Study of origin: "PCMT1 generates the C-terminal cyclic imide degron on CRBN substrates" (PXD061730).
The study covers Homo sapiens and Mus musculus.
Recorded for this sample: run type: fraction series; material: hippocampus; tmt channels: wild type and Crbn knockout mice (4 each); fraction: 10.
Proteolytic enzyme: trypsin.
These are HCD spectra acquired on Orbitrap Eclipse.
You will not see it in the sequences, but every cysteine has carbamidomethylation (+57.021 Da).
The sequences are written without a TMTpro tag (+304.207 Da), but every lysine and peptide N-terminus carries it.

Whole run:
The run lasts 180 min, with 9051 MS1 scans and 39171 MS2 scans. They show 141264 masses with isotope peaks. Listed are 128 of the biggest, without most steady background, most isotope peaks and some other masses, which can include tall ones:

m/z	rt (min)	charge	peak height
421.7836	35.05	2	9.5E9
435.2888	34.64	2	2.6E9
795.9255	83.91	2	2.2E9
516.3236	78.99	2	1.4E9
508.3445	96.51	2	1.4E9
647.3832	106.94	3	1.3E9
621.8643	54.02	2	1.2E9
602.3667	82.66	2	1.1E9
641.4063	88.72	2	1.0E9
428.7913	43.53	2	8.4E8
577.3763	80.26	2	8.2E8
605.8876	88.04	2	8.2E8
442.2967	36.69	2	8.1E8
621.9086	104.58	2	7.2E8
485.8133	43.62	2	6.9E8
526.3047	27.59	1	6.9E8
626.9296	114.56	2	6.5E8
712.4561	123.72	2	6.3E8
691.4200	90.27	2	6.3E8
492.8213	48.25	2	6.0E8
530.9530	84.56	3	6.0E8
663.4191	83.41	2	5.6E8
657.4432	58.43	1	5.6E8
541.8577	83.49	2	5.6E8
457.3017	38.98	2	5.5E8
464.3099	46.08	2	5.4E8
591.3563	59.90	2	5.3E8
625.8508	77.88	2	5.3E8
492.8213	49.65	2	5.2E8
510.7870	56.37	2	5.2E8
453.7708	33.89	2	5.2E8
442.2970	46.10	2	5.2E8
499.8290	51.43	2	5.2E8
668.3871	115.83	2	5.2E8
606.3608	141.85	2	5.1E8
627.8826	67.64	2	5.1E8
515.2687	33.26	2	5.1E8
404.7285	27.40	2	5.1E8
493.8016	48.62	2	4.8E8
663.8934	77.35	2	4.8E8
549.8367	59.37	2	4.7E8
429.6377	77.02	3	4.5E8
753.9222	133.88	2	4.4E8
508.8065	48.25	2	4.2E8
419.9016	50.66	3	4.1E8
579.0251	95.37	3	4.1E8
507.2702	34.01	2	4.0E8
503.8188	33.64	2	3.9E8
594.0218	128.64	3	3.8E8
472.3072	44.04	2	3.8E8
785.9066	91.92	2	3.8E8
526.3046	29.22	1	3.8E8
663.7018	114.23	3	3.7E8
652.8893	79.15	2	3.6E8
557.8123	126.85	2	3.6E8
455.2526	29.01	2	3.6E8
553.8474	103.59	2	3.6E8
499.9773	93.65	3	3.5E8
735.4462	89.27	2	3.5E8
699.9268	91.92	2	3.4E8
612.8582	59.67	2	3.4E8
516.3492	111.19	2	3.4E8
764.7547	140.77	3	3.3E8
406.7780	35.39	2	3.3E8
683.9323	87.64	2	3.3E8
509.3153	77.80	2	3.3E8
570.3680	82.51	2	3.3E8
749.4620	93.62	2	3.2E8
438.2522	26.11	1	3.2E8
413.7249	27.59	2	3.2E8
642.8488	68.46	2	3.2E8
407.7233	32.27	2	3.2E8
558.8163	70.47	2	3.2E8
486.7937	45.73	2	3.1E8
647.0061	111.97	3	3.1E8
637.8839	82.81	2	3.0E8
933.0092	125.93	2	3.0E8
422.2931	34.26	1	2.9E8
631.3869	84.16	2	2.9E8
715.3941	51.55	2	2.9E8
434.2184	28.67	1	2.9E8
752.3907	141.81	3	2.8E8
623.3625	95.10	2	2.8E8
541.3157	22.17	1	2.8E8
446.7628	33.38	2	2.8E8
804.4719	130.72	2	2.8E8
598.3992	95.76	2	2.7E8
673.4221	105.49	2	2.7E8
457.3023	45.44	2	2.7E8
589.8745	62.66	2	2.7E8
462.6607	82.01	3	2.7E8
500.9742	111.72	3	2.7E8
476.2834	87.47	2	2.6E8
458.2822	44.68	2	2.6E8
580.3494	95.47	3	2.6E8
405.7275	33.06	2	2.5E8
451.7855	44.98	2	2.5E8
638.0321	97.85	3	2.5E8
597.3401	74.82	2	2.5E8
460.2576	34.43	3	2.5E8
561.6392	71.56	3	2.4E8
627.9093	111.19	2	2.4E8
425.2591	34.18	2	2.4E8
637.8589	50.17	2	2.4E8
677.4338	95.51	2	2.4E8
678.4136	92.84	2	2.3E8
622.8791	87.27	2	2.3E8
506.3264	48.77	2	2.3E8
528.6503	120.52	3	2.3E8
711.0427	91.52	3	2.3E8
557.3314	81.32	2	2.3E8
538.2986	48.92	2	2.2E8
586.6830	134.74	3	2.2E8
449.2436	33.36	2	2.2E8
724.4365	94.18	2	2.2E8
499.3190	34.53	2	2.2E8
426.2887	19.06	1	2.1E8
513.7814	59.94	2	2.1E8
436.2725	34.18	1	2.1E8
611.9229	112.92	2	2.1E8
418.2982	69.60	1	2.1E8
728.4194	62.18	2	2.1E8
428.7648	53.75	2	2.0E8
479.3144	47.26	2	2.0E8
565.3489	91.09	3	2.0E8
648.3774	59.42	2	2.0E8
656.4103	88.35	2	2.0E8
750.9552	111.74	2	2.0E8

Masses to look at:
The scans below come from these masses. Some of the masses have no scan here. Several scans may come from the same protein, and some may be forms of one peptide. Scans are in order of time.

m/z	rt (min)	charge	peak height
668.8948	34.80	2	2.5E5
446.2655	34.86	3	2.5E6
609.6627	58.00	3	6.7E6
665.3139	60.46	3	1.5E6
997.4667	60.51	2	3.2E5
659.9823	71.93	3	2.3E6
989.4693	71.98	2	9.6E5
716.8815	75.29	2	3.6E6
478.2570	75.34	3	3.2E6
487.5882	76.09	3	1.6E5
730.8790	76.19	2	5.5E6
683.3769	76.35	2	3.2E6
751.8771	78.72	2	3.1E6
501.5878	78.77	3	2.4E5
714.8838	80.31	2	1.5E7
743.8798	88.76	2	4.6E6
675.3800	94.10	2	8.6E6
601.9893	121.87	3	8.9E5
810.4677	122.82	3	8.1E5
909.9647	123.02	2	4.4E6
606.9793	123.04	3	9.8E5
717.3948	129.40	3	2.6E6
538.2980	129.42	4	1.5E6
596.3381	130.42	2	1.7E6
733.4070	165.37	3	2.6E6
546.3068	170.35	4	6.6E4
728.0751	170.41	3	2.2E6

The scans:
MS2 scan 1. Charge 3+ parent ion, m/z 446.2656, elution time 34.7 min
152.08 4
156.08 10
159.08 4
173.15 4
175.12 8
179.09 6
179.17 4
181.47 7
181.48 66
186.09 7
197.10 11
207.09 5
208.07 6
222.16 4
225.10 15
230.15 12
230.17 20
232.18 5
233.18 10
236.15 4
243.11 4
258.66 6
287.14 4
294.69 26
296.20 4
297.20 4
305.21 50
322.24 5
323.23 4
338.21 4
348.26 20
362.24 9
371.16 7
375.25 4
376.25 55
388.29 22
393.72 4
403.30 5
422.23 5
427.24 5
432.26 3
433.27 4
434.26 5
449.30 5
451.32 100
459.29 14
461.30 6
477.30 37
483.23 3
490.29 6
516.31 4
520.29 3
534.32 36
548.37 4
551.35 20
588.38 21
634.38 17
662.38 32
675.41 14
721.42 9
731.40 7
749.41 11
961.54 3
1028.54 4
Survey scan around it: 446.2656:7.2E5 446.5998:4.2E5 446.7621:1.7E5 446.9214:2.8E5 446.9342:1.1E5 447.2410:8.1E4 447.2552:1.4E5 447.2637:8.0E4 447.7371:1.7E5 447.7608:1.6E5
Marked peaks: 159.08 -> int TG, 186.09 -> int GQ, 197.10 -> int SH-CO, 207.09 -> int SH-H2O, 225.10 -> int SH, 287.14 -> int TGQ, 294.69 -> y2++, 305.21 -> tag ion, 338.21 -> y3++, 348.26 -> a1, 376.25 -> b1, 393.72 -> y4-NH3++, 422.23 -> y5-NH3++, 449.30 -> a2, 451.32 -> y1, 459.29 -> b2-H2O, 477.30 -> b2, 516.31 -> b3-H2O, 534.32 -> b3, 588.38 -> y2, 634.38 -> a4, 662.38 -> b4, 675.41 -> y3, 721.42 -> a5, 731.40 -> b5-H2O, 749.41 -> b5, 961.54 -> y6
Proposed sequence: ATGQSHK, probability 99%

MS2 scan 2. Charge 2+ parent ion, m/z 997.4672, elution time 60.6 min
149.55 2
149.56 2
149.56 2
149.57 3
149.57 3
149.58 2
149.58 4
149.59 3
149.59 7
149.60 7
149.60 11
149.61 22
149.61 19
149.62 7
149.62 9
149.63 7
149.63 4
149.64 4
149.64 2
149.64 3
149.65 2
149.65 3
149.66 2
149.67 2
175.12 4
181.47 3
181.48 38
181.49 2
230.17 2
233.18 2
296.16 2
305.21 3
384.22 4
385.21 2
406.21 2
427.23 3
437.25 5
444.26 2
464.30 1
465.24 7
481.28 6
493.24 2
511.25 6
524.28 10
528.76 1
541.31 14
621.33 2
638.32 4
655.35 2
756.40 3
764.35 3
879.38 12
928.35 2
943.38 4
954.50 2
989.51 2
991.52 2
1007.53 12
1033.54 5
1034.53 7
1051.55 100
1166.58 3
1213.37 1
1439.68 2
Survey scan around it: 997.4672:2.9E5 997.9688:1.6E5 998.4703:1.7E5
Marked peaks: 175.12 -> y1, 296.16 -> int PPT, 305.21 -> tag ion, 427.23 -> y4-NH3, 437.25 -> a1, 444.26 -> y4, 465.24 -> b1, 511.25 -> int PPTTN, 524.28 -> y5-NH3, 541.31 -> y5, 638.32 -> y6-NH3, 655.35 -> y6, 756.40 -> y7, 764.35 -> b4-CH4SO, 879.38 -> b5-CH4SO, 943.38 -> b5, 954.50 -> y9, 1033.54 -> y10-H2O, 1034.53 -> y10-NH3, 1051.55 -> y10, 1166.58 -> y11
Proposed sequence: CM[Oxidation]TDDPPTTNPPTAR, probability 99%

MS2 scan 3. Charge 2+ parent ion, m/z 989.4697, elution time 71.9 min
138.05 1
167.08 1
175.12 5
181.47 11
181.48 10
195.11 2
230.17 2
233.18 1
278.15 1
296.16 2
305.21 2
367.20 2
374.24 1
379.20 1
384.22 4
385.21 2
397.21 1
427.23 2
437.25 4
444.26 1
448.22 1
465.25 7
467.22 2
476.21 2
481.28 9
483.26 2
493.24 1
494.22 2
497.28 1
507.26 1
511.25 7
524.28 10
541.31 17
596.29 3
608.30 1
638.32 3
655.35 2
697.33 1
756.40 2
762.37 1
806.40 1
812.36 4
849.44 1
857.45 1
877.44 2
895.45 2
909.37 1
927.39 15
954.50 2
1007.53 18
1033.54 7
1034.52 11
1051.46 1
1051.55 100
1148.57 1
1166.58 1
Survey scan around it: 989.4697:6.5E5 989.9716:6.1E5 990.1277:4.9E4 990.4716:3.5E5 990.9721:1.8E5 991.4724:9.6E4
Against scan 2, this peptide measures about 16.00 Da lighter. The peaks in common include scan 2's y1, y4, y5, y6, y7, y9, y10 and y11. Shifted by that mass: scan 2's b5 to 927.39.
Marked peaks: 175.12 -> y1, 195.11 -> int PP, 278.15 -> int PPT-H2O, 296.16 -> int PPT, 305.21 -> tag ion, 367.20 -> int PPTA, 397.21 -> int PPTT, 427.23 -> y4-NH3, 437.25 -> a1, 444.26 -> y4, 465.25 -> b1, 511.25 -> int PPTTN, 524.28 -> y5-NH3, 541.31 -> y5, 596.29 -> b2, 608.30 -> int PPTTNP, 638.32 -> y6-NH3, 655.35 -> y6, 697.33 -> b3, 756.40 -> y7, 812.36 -> b4, 857.45 -> y8, 909.37 -> b5-H2O, 927.39 -> b5, 954.50 -> y9, 1033.54 -> y10-H2O, 1034.52 -> y10-NH3, 1051.55 -> y10, 1148.57 -> y11-H2O, 1166.58 -> y11
Proposed sequence: CMTDDPPTTNPPTAR, probability 99%

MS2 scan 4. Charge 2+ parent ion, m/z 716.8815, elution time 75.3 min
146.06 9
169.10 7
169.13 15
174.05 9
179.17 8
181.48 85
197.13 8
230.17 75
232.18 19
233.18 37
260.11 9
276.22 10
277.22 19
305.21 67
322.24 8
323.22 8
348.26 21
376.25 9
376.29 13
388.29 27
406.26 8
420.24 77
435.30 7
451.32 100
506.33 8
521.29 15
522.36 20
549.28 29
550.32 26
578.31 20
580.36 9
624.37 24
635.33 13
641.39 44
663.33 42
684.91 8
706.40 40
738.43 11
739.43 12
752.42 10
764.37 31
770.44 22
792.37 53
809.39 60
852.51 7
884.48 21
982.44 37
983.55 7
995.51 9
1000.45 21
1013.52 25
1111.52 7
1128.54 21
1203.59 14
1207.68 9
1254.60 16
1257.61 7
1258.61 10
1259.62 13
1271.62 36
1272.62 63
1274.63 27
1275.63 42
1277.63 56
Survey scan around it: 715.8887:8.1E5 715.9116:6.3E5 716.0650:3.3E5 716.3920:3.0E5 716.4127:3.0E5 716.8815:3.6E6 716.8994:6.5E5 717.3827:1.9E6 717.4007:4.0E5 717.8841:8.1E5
Marked peaks: 305.21 -> tag ion, 420.24 -> b1, 451.32 -> y1, 521.29 -> a2, 549.28 -> b2, 624.37 -> y2-NH3, 641.39 -> y2, 764.37 -> a5, 792.37 -> b5, 884.48 -> y5, 982.44 -> b6, 995.51 -> y6-H2O, 1013.52 -> y6
Proposed sequence: DEEGGW[Trp->Kynurenin]K, probability 90%

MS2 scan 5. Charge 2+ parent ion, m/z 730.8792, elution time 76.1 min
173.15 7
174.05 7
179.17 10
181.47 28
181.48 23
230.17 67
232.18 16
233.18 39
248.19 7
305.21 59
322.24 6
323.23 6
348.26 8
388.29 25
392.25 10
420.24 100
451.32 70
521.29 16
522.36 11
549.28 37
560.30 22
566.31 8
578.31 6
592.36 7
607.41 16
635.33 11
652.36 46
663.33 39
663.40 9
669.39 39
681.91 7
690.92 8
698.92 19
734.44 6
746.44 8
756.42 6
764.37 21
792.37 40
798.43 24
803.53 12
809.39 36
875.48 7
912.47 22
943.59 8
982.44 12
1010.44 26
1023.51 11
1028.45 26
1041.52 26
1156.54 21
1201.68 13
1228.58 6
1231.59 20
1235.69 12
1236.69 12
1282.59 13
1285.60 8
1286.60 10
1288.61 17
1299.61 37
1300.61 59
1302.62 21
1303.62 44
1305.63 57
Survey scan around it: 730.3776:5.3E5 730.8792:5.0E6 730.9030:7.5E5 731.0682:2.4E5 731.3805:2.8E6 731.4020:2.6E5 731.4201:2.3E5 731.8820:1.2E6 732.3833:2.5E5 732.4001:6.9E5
Compared with scan 4, the neutral mass is about 28.00 Da heavier. The peaks in common include scan 4's b1, b2, b5 and y1. Moved by the same mass: scan 4's b6 to 1010.44, y2 to 669.39, y5 to 912.47, y6 to 1041.52.
Marked peaks: 305.21 -> tag ion, 392.25 -> a1, 420.24 -> b1, 451.32 -> y1, 521.29 -> a2, 549.28 -> b2, 652.36 -> y2-NH3, 669.39 -> y2, 764.37 -> a5, 792.37 -> b5, 912.47 -> y5, 982.44 -> a6, 1010.44 -> b6, 1023.51 -> y6-H2O, 1041.52 -> y6
Proposed sequence: DEEGGW[Dioxidation]K, probability 90%

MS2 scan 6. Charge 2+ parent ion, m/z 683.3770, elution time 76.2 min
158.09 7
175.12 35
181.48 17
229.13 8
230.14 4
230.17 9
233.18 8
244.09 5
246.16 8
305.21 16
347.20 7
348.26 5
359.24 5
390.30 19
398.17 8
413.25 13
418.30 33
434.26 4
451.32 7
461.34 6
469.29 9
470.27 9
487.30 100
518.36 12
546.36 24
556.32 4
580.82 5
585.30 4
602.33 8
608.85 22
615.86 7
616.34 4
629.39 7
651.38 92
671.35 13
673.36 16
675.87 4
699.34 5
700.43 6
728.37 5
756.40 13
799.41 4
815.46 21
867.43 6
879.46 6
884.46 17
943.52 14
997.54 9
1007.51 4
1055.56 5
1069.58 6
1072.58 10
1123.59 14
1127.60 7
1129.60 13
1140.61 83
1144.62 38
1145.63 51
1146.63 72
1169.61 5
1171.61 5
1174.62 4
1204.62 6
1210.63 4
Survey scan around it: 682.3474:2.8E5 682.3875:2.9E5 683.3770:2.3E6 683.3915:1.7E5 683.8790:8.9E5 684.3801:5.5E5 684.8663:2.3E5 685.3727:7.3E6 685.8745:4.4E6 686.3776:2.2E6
Marked peaks: 158.09 -> y1-NH3, 175.12 -> y1, 229.13 -> y2-NH3, 246.16 -> y2, 305.21 -> tag ion, 359.24 -> y3, 390.30 -> a1, 418.30 -> b1, 469.29 -> y4-H2O, 470.27 -> y4-NH3, 487.30 -> y4, 518.36 -> a2, 546.36 -> b2, 585.30 -> y5-NH3, 602.33 -> y5, 629.39 -> b3-CH4SO, 651.38 -> parent-CH4SO++, 673.36 -> y6, 700.43 -> b4-CH4SO, 756.40 -> y7-CH4SO, 815.46 -> b5-CH4SO, 879.46 -> b5, 884.46 -> y8-CH4SO, 943.52 -> b6-CH4SO, 1007.51 -> b6
Proposed sequence: LQM[Oxidation]ADQIAR, probability 99%

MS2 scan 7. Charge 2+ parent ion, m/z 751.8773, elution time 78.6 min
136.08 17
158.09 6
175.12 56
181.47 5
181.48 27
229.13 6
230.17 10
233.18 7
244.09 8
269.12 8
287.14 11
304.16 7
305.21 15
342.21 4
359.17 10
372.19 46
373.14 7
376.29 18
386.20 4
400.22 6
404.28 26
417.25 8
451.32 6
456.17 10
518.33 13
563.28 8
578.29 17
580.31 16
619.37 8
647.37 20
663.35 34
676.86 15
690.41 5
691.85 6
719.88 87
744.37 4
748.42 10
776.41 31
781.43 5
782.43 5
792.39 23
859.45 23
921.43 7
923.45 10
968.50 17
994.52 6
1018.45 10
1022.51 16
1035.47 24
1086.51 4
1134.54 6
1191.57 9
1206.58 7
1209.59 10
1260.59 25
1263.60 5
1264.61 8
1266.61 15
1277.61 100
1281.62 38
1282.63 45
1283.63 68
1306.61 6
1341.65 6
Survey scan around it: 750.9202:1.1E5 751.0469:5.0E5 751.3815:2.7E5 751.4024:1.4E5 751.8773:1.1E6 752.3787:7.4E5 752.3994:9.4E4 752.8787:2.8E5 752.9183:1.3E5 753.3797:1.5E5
Marked peaks: 136.08 -> imm Y, 158.09 -> y1-NH3, 175.12 -> y1, 287.14 -> y2-NH3, 304.16 -> y2, 305.21 -> tag ion, 373.14 -> int NEE, 376.29 -> a1, 400.22 -> y3-NH3, 404.28 -> b1, 417.25 -> y3, 518.33 -> b2, 563.28 -> y4-NH3, 580.31 -> y4, 619.37 -> a3, 647.37 -> b3, 663.35 -> y5-CH4SO, 719.88 -> parent-CH4SO++, 748.42 -> a4, 776.41 -> b4, 792.39 -> y6-CH4SO, 859.45 -> b5-CH4SO, 921.43 -> y7-CH4SO, 923.45 -> b5, 1022.51 -> b6-CH4SO, 1035.47 -> y8-CH4SO, 1086.51 -> b6
Proposed sequence: VNEEM[Oxidation]YIER, probability 99%

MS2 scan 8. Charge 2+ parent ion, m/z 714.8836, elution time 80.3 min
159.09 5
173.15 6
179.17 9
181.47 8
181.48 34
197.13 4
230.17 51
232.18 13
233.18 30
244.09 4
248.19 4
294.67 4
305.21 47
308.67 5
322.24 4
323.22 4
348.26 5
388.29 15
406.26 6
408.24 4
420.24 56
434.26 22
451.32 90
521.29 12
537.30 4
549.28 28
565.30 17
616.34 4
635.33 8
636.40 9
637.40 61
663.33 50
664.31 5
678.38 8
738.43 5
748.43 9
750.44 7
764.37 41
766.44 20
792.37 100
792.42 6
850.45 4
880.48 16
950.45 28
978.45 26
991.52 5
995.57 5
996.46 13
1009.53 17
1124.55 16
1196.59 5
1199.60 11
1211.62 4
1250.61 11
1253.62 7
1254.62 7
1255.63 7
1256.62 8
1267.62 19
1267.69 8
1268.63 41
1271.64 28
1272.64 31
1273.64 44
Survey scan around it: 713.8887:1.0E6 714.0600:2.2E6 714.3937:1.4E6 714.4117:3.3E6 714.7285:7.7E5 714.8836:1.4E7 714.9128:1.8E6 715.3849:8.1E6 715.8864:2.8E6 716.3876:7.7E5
Against scan 4, this peptide measures about 4.00 Da lighter. Recurring here: scan 4's b1, b2, b5 and y1. Shifted by that mass: that scan's b6 to 978.45, y2 to 637.40, y5 to 880.48, y6 to 1009.53.
Marked peaks: 159.09 -> imm W, 244.09 -> int EGG, 305.21 -> tag ion, 420.24 -> b1, 451.32 -> y1, 521.29 -> a2, 549.28 -> b2, 637.40 -> y2, 764.37 -> a5, 792.37 -> b5, 880.48 -> y5, 950.45 -> a6, 978.45 -> b6, 991.52 -> y6-H2O, 1009.53 -> y6
Proposed sequence: DEEGGWK, probability 75%; alternatively something unlisted, probability 25%

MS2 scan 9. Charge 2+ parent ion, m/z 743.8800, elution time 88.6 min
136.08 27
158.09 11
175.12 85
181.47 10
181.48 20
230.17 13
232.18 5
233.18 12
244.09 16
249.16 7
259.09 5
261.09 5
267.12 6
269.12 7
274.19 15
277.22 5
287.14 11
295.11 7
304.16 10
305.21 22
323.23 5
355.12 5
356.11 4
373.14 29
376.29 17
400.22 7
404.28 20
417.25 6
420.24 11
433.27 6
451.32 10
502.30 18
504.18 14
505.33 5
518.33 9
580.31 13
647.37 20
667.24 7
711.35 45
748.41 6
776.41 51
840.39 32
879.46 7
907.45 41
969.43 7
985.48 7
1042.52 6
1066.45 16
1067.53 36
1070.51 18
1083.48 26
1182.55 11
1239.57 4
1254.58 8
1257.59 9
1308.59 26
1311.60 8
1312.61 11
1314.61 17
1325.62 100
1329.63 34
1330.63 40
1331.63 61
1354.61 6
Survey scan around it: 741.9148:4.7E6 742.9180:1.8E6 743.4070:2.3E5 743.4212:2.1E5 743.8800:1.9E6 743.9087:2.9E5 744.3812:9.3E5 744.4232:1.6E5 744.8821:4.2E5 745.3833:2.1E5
Against scan 7, this peptide measures about 15.99 Da lighter. The peaks in common include that scan's b1, b2, b3, b4, y1, y2, y3 and y4. Shifted by that mass: scan 7's b5 to 907.45, b6 to 1070.51.
Marked peaks: 136.08 -> imm Y, 158.09 -> y1-NH3, 175.12 -> y1, 244.09 -> int NE, 259.09 -> int EE, 261.09 -> int EM, 267.12 -> int MY-CO, 287.14 -> y2-NH3, 295.11 -> int MY, 304.16 -> y2, 305.21 -> tag ion, 355.12 -> int NEE-H2O, 373.14 -> int NEE, 376.29 -> a1, 400.22 -> y3-NH3, 404.28 -> b1, 417.25 -> y3, 504.18 -> int NEEM, 518.33 -> b2, 580.31 -> y4, 647.37 -> b3, 711.35 -> y5, 748.41 -> a4, 776.41 -> b4, 840.39 -> y6, 879.46 -> a5, 907.45 -> b5, 969.43 -> y7, 1042.52 -> a6, 1066.45 -> y8-NH3, 1070.51 -> b6, 1083.48 -> y8
Proposed sequence: VNEEMYIER, probability 99%

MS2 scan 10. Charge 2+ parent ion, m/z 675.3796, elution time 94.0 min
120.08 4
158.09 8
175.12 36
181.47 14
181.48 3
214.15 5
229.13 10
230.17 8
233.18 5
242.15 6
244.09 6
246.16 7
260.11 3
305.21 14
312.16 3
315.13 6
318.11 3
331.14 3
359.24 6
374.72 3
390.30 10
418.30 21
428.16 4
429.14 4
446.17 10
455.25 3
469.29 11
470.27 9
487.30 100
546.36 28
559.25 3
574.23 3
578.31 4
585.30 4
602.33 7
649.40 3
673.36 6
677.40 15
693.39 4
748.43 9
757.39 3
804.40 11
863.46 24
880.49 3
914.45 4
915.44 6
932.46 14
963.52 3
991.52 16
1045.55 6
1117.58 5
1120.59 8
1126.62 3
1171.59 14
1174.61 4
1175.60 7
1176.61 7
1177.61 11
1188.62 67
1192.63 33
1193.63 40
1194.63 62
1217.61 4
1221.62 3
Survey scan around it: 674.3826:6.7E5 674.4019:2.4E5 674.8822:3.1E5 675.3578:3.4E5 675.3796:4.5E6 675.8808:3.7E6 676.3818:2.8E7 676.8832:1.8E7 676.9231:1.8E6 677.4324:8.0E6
Compared with scan 6, this peptide measures about 15.99 Da lighter. The peaks in common include scan 6's b1, b2, y1, y2, y3, y4, y5 and y6. Shifted by that mass: scan 6's b5 to 863.46, b6 to 991.52.
Marked peaks: 158.09 -> y1-NH3, 175.12 -> y1, 214.15 -> int QI-CO, 229.13 -> y2-NH3, 242.15 -> int QI, 244.09 -> int DQ, 246.16 -> y2, 260.11 -> int QM, 305.21 -> tag ion, 315.13 -> int ADQ, 318.11 -> int MAD, 331.14 -> int QMA, 359.24 -> y3, 390.30 -> a1, 418.30 -> b1, 446.17 -> int QMAD, 469.29 -> y4-H2O, 470.27 -> y4-NH3, 487.30 -> y4, 546.36 -> b2, 585.30 -> y5-NH3, 602.33 -> y5, 649.40 -> a3, 673.36 -> y6, 677.40 -> b3, 748.43 -> b4, 804.40 -> y7, 863.46 -> b5, 914.45 -> y8-H2O, 915.44 -> y8-NH3, 932.46 -> y8, 963.52 -> a6, 991.52 -> b6
Proposed sequence: LQMADQIAR, probability 99%

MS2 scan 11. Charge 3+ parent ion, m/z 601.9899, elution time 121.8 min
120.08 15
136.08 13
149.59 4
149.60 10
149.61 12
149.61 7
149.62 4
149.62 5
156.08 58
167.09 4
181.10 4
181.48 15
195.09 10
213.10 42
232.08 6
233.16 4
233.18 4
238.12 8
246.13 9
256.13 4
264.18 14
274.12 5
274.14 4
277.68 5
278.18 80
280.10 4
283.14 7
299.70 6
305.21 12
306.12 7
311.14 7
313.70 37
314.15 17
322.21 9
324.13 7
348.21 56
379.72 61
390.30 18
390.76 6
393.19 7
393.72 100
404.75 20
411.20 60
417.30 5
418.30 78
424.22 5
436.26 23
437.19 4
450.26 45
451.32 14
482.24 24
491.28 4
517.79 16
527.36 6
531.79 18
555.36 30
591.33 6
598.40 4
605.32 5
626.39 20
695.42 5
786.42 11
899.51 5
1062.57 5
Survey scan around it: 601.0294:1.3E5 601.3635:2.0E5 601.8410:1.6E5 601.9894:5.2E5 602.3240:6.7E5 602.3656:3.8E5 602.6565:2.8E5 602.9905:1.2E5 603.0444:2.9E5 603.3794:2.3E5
Marked peaks: 120.08 -> imm F, 136.08 -> imm Y, 156.08 -> y1, 195.09 -> y2-H2O, 213.10 -> y2, 232.08 -> int AC, 238.12 -> int PTG-H2O, 246.13 -> int CL-CO, 256.13 -> int PTG, 274.12 -> int CL, 278.18 -> b2++, 283.14 -> int YF-CO, 305.21 -> tag ion, 311.14 -> int YF, 313.70 -> b3++, 314.15 -> y3, 390.30 -> a1, 393.19 -> y4-H2O, 393.72 -> b4++, 411.20 -> y4, 418.30 -> b1, 424.22 -> int LYF, 437.19 -> int CLY, 450.26 -> b5++, 482.24 -> y5, 527.36 -> a2, 531.79 -> b6++, 555.36 -> b2, 598.40 -> a3, 605.32 -> b7++, 626.39 -> b3, 786.42 -> b4, 899.51 -> b5, 1062.57 -> b6
Proposed sequence: IHACLYFIAPTGH, probability 99%

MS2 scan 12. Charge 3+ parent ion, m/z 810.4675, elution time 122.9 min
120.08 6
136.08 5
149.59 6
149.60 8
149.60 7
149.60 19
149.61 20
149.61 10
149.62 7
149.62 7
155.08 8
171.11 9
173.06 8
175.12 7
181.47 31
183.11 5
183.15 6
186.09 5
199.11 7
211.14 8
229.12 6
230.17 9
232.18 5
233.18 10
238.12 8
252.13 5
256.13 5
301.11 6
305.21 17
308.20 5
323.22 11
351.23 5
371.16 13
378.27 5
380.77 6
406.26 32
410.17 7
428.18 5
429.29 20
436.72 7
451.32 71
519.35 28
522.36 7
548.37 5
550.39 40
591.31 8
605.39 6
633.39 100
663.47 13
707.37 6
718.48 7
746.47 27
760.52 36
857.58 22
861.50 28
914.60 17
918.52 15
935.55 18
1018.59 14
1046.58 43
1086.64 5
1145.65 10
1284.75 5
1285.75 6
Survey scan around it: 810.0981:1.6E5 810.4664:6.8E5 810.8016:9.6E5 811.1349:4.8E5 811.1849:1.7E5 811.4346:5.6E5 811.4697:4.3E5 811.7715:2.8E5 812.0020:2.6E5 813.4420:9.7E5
Marked peaks: 155.08 -> int GP, 171.11 -> int PT-CO, 173.06 -> int N[Deamidated]G, 183.15 -> int PL-CO, 186.09 -> int GQ, 199.11 -> int PT, 211.14 -> int PL, 229.12 -> int IN[Deamidated], 238.12 -> int PTG-H2O, 252.13 -> int GPP, 256.13 -> int PTG, 301.11 -> int N[Deamidated]GQ, 305.21 -> tag ion, 308.20 -> int PPL, 371.16 -> int PTGD, 378.27 -> a1, 380.77 -> y4++, 406.26 -> b1, 428.18 -> int PTGDG, 429.29 -> y5++, 451.32 -> y1, 519.35 -> b2, 550.39 -> y2, 605.39 -> a3, 633.39 -> b3, 663.47 -> y3, 718.48 -> a4, 746.47 -> b4, 760.52 -> y4, 857.58 -> y5, 861.50 -> b5, 914.60 -> y6, 918.52 -> b6, 1018.59 -> a7, 1046.58 -> b7, 1086.64 -> y8, 1145.65 -> b8, 1284.75 -> y10, 1285.75 -> y10 isotope
Proposed sequence: TLNIN[Deamidated]GQVPTGDGPPLVK, probability 99%

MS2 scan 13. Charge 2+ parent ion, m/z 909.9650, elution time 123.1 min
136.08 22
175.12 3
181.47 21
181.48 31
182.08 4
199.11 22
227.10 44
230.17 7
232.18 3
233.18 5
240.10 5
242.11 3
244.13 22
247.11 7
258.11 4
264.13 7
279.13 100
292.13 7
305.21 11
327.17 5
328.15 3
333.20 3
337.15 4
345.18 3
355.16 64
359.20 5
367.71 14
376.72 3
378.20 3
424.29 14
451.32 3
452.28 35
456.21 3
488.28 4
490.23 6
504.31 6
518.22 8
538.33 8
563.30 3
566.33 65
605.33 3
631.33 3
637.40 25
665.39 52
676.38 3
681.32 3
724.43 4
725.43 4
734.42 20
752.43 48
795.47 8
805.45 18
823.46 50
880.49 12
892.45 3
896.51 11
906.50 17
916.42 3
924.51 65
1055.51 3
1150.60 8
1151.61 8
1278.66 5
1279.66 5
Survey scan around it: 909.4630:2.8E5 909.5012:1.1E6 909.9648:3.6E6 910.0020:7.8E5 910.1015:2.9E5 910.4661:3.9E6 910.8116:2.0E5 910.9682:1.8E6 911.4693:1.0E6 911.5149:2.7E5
Marked peaks: 136.08 -> imm Y, 182.08 -> y1, 199.11 -> int TP, 227.10 -> int PE, 240.10 -> int EQ-H2O, 258.11 -> int EQ, 264.13 -> int QY-CO, 279.13 -> y2, 292.13 -> int QY, 305.21 -> tag ion, 328.15 -> int TPE, 337.15 -> int PEQ-H2O, 355.16 -> int PEQ, 378.20 -> y3, 424.29 -> a1, 452.28 -> b1, 456.21 -> int TPEQ, 518.22 -> int PEQY, 538.33 -> a2, 566.33 -> b2, 637.40 -> a3, 665.39 -> b3, 724.43 -> a4, 734.42 -> b4-H2O, 752.43 -> b4, 795.47 -> a5, 805.45 -> b5-H2O, 823.46 -> b5, 896.51 -> a6, 906.50 -> b6-H2O, 924.51 -> b6, 1150.60 -> b8, 1151.61 -> b8 isotope, 1278.66 -> b9, 1279.66 -> b9 isotope
Proposed sequence: FNVSATPEQYVPY, probability 99%

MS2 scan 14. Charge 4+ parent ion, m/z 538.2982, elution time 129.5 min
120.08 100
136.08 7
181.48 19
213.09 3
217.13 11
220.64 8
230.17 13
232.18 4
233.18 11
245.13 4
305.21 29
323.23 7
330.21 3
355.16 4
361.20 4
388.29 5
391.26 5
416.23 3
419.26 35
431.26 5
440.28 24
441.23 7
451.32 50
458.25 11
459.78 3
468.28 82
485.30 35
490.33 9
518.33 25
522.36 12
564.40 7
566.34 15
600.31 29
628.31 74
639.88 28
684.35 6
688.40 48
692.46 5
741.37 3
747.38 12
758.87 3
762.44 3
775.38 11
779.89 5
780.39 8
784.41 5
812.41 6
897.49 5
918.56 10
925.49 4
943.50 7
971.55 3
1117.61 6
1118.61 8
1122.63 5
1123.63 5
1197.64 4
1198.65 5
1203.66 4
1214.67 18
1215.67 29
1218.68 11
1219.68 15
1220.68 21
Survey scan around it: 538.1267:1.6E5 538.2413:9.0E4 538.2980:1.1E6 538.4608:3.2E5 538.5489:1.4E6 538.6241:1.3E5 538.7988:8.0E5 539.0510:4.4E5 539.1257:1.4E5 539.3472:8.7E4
Marked peaks: 120.08 -> imm F, 136.08 -> imm Y, 217.13 -> int FP-CO, 245.13 -> int FP, 305.21 -> tag ion, 355.16 -> int PEGA, 361.20 -> int FGR, 440.28 -> a1, 451.32 -> y1, 458.25 -> int PFGR, 459.78 -> y6++, 468.28 -> b1, 564.40 -> y2, 566.34 -> y8++, 600.31 -> a2, 628.31 -> b2, 639.88 -> y9++, 684.35 -> int PFGRPE, 688.40 -> y10++, 692.46 -> y4, 747.38 -> a3, 775.38 -> b3, 918.56 -> y6
Proposed sequence: YCFPFGRPEGALK, probability 99%

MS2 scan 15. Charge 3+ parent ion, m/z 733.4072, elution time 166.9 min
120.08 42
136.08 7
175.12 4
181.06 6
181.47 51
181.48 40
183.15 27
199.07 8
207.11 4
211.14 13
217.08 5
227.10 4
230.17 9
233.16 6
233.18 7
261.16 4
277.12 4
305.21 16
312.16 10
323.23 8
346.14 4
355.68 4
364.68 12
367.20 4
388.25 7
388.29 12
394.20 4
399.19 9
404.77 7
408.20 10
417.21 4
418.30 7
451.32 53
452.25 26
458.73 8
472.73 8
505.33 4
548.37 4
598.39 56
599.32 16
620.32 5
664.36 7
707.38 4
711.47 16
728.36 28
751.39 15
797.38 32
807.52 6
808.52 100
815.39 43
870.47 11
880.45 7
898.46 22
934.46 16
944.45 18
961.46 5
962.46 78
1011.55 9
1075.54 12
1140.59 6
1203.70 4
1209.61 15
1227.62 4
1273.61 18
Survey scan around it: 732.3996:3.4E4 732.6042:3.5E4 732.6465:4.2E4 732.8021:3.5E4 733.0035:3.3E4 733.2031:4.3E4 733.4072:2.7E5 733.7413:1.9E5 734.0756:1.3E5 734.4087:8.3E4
Marked peaks: 120.08 -> imm F, 183.15 -> int PL-CO, 199.07 -> int ES-H2O, 211.14 -> int PL, 217.08 -> int ES, 233.16 -> int FI-CO, 261.16 -> int FI, 277.12 -> int FE, 305.21 -> tag ion, 404.77 -> y4++, 451.32 -> y1, 452.25 -> b1, 598.39 -> y2, 599.32 -> b2, 664.36 -> b3-CH4SO, 711.47 -> y3, 728.36 -> b3, 751.39 -> b4-CH4SO, 797.38 -> b4-H2O, 808.52 -> y4, 815.39 -> b4, 898.46 -> b5-CH4SO, 934.46 -> a5, 944.45 -> b5-H2O, 962.46 -> b5, 1011.55 -> b6-CH4SO, 1075.54 -> b6, 1140.59 -> b7-CH4SO, 1227.62 -> b8-CH4SO, 1273.61 -> b8-H2O
Proposed sequence: M[Oxidation]FESFIESVPLFK, probability 99%

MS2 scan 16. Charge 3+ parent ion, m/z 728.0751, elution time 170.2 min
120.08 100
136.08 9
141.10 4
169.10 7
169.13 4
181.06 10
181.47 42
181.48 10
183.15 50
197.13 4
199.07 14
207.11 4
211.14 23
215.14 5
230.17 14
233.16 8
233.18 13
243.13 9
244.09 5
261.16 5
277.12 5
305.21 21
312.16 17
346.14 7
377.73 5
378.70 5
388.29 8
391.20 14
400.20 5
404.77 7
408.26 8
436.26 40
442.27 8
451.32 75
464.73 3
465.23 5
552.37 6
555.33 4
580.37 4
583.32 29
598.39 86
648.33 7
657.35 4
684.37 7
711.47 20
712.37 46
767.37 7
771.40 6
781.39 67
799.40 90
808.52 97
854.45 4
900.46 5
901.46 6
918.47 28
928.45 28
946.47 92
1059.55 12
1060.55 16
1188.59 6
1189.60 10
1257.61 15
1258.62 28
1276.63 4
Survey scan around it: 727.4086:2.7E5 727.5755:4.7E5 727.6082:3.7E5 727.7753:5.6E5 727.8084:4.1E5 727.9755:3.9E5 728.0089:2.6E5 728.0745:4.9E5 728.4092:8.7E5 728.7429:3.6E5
Relative to scan 15, this peptide measures about 16.00 Da lighter. Recurring here: scan 15's y1, y2, y3, y4 and y4++. Shifted by that mass: that scan's b1 to 436.26, b2 to 583.32, b3 to 712.37, b4 to 799.40, b5 to 946.47.
Marked peaks: 120.08 -> imm F, 169.13 -> int VP-CO, 183.15 -> int PL-CO, 197.13 -> int VP, 211.14 -> int PL, 215.14 -> int IE-CO, 233.16 -> int FI-CO, 243.13 -> int IE, 261.16 -> int FI, 277.12 -> int FE, 305.21 -> tag ion, 404.77 -> y4++, 408.26 -> a1, 436.26 -> b1, 451.32 -> y1, 555.33 -> a2, 583.32 -> b2, 598.39 -> y2, 684.37 -> a3, 711.47 -> y3, 712.37 -> b3, 771.40 -> a4, 781.39 -> b4-H2O, 799.40 -> b4, 808.52 -> y4, 918.47 -> a5, 928.45 -> b5-H2O, 946.47 -> b5, 1059.55 -> b6, 1188.59 -> b7, 1257.61 -> b8-H2O
Proposed sequence: MFESFIESVPLFK, probability 99%

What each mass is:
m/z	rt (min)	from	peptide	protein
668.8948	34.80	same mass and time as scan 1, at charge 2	ATGQSHK	Cadps
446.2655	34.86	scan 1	ATGQSHK	Cadps
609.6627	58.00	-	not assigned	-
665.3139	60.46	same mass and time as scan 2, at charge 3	CM[Oxidation]TDDPPTTNPPTAR	Ndufa12
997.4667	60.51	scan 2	CM[Oxidation]TDDPPTTNPPTAR	Ndufa12
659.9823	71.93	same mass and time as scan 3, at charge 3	CMTDDPPTTNPPTAR	Ndufa12
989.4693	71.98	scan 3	CMTDDPPTTNPPTAR	Ndufa12
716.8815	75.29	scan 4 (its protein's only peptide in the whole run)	DEEGGW[Trp->Kynurenin]K	Gmnc (rests on one peptide)
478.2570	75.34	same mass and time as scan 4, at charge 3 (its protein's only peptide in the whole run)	DEEGGW[Trp->Kynurenin]K	Gmnc (rests on one peptide)
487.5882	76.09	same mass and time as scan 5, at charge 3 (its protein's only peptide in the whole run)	DEEGGW[Dioxidation]K	Gmnc (rests on one peptide)
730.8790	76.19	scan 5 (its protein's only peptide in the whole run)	DEEGGW[Dioxidation]K	Gmnc (rests on one peptide)
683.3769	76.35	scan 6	LQM[Oxidation]ADQIAR	Cadps
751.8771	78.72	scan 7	VNEEM[Oxidation]YIER	Cadps
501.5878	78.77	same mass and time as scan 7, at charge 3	VNEEM[Oxidation]YIER	Cadps
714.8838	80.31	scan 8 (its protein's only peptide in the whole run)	DEEGGWK (uncertain)	Gmnc, if the peptide is right (rests on one peptide)
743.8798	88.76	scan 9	VNEEMYIER	Cadps
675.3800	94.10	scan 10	LQMADQIAR	Cadps
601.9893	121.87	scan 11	IHACLYFIAPTGH	Septin11
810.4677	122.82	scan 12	TLNIN[Deamidated]GQVPTGDGPPLVK	Epb41
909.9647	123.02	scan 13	FNVSATPEQYVPY	Ndufa12
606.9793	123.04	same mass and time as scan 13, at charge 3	FNVSATPEQYVPY	Ndufa12
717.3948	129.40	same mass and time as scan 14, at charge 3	YCFPFGRPEGALK	Cadps (or a close relative)
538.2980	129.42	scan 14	YCFPFGRPEGALK	Cadps (or a close relative)
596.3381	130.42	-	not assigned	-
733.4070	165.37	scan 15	M[Oxidation]FESFIESVPLFK	Prkar2a
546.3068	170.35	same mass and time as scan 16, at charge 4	MFESFIESVPLFK	Prkar2a
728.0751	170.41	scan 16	MFESFIESVPLFK	Prkar2a

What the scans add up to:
- Scans 1, 6, 7, 9, 10 and 14: 4 peptides of Calcium-dependent secretion activator 1 (Cadps, Q80TJ1). These scans cover residues 313-321, 620-626, 801-813 and 1250-1258 of its 1355 residues. 1 of the peptides could also come from a close relative.
- Scans 2, 3 and 13: 2 peptides of NADH dehydrogenase [ubiquinone] 1 alpha subcomplex subunit 12 (Ndufa12, Q7TMF3). These scans cover residues 92-106 and 115-127 of its 145 residues.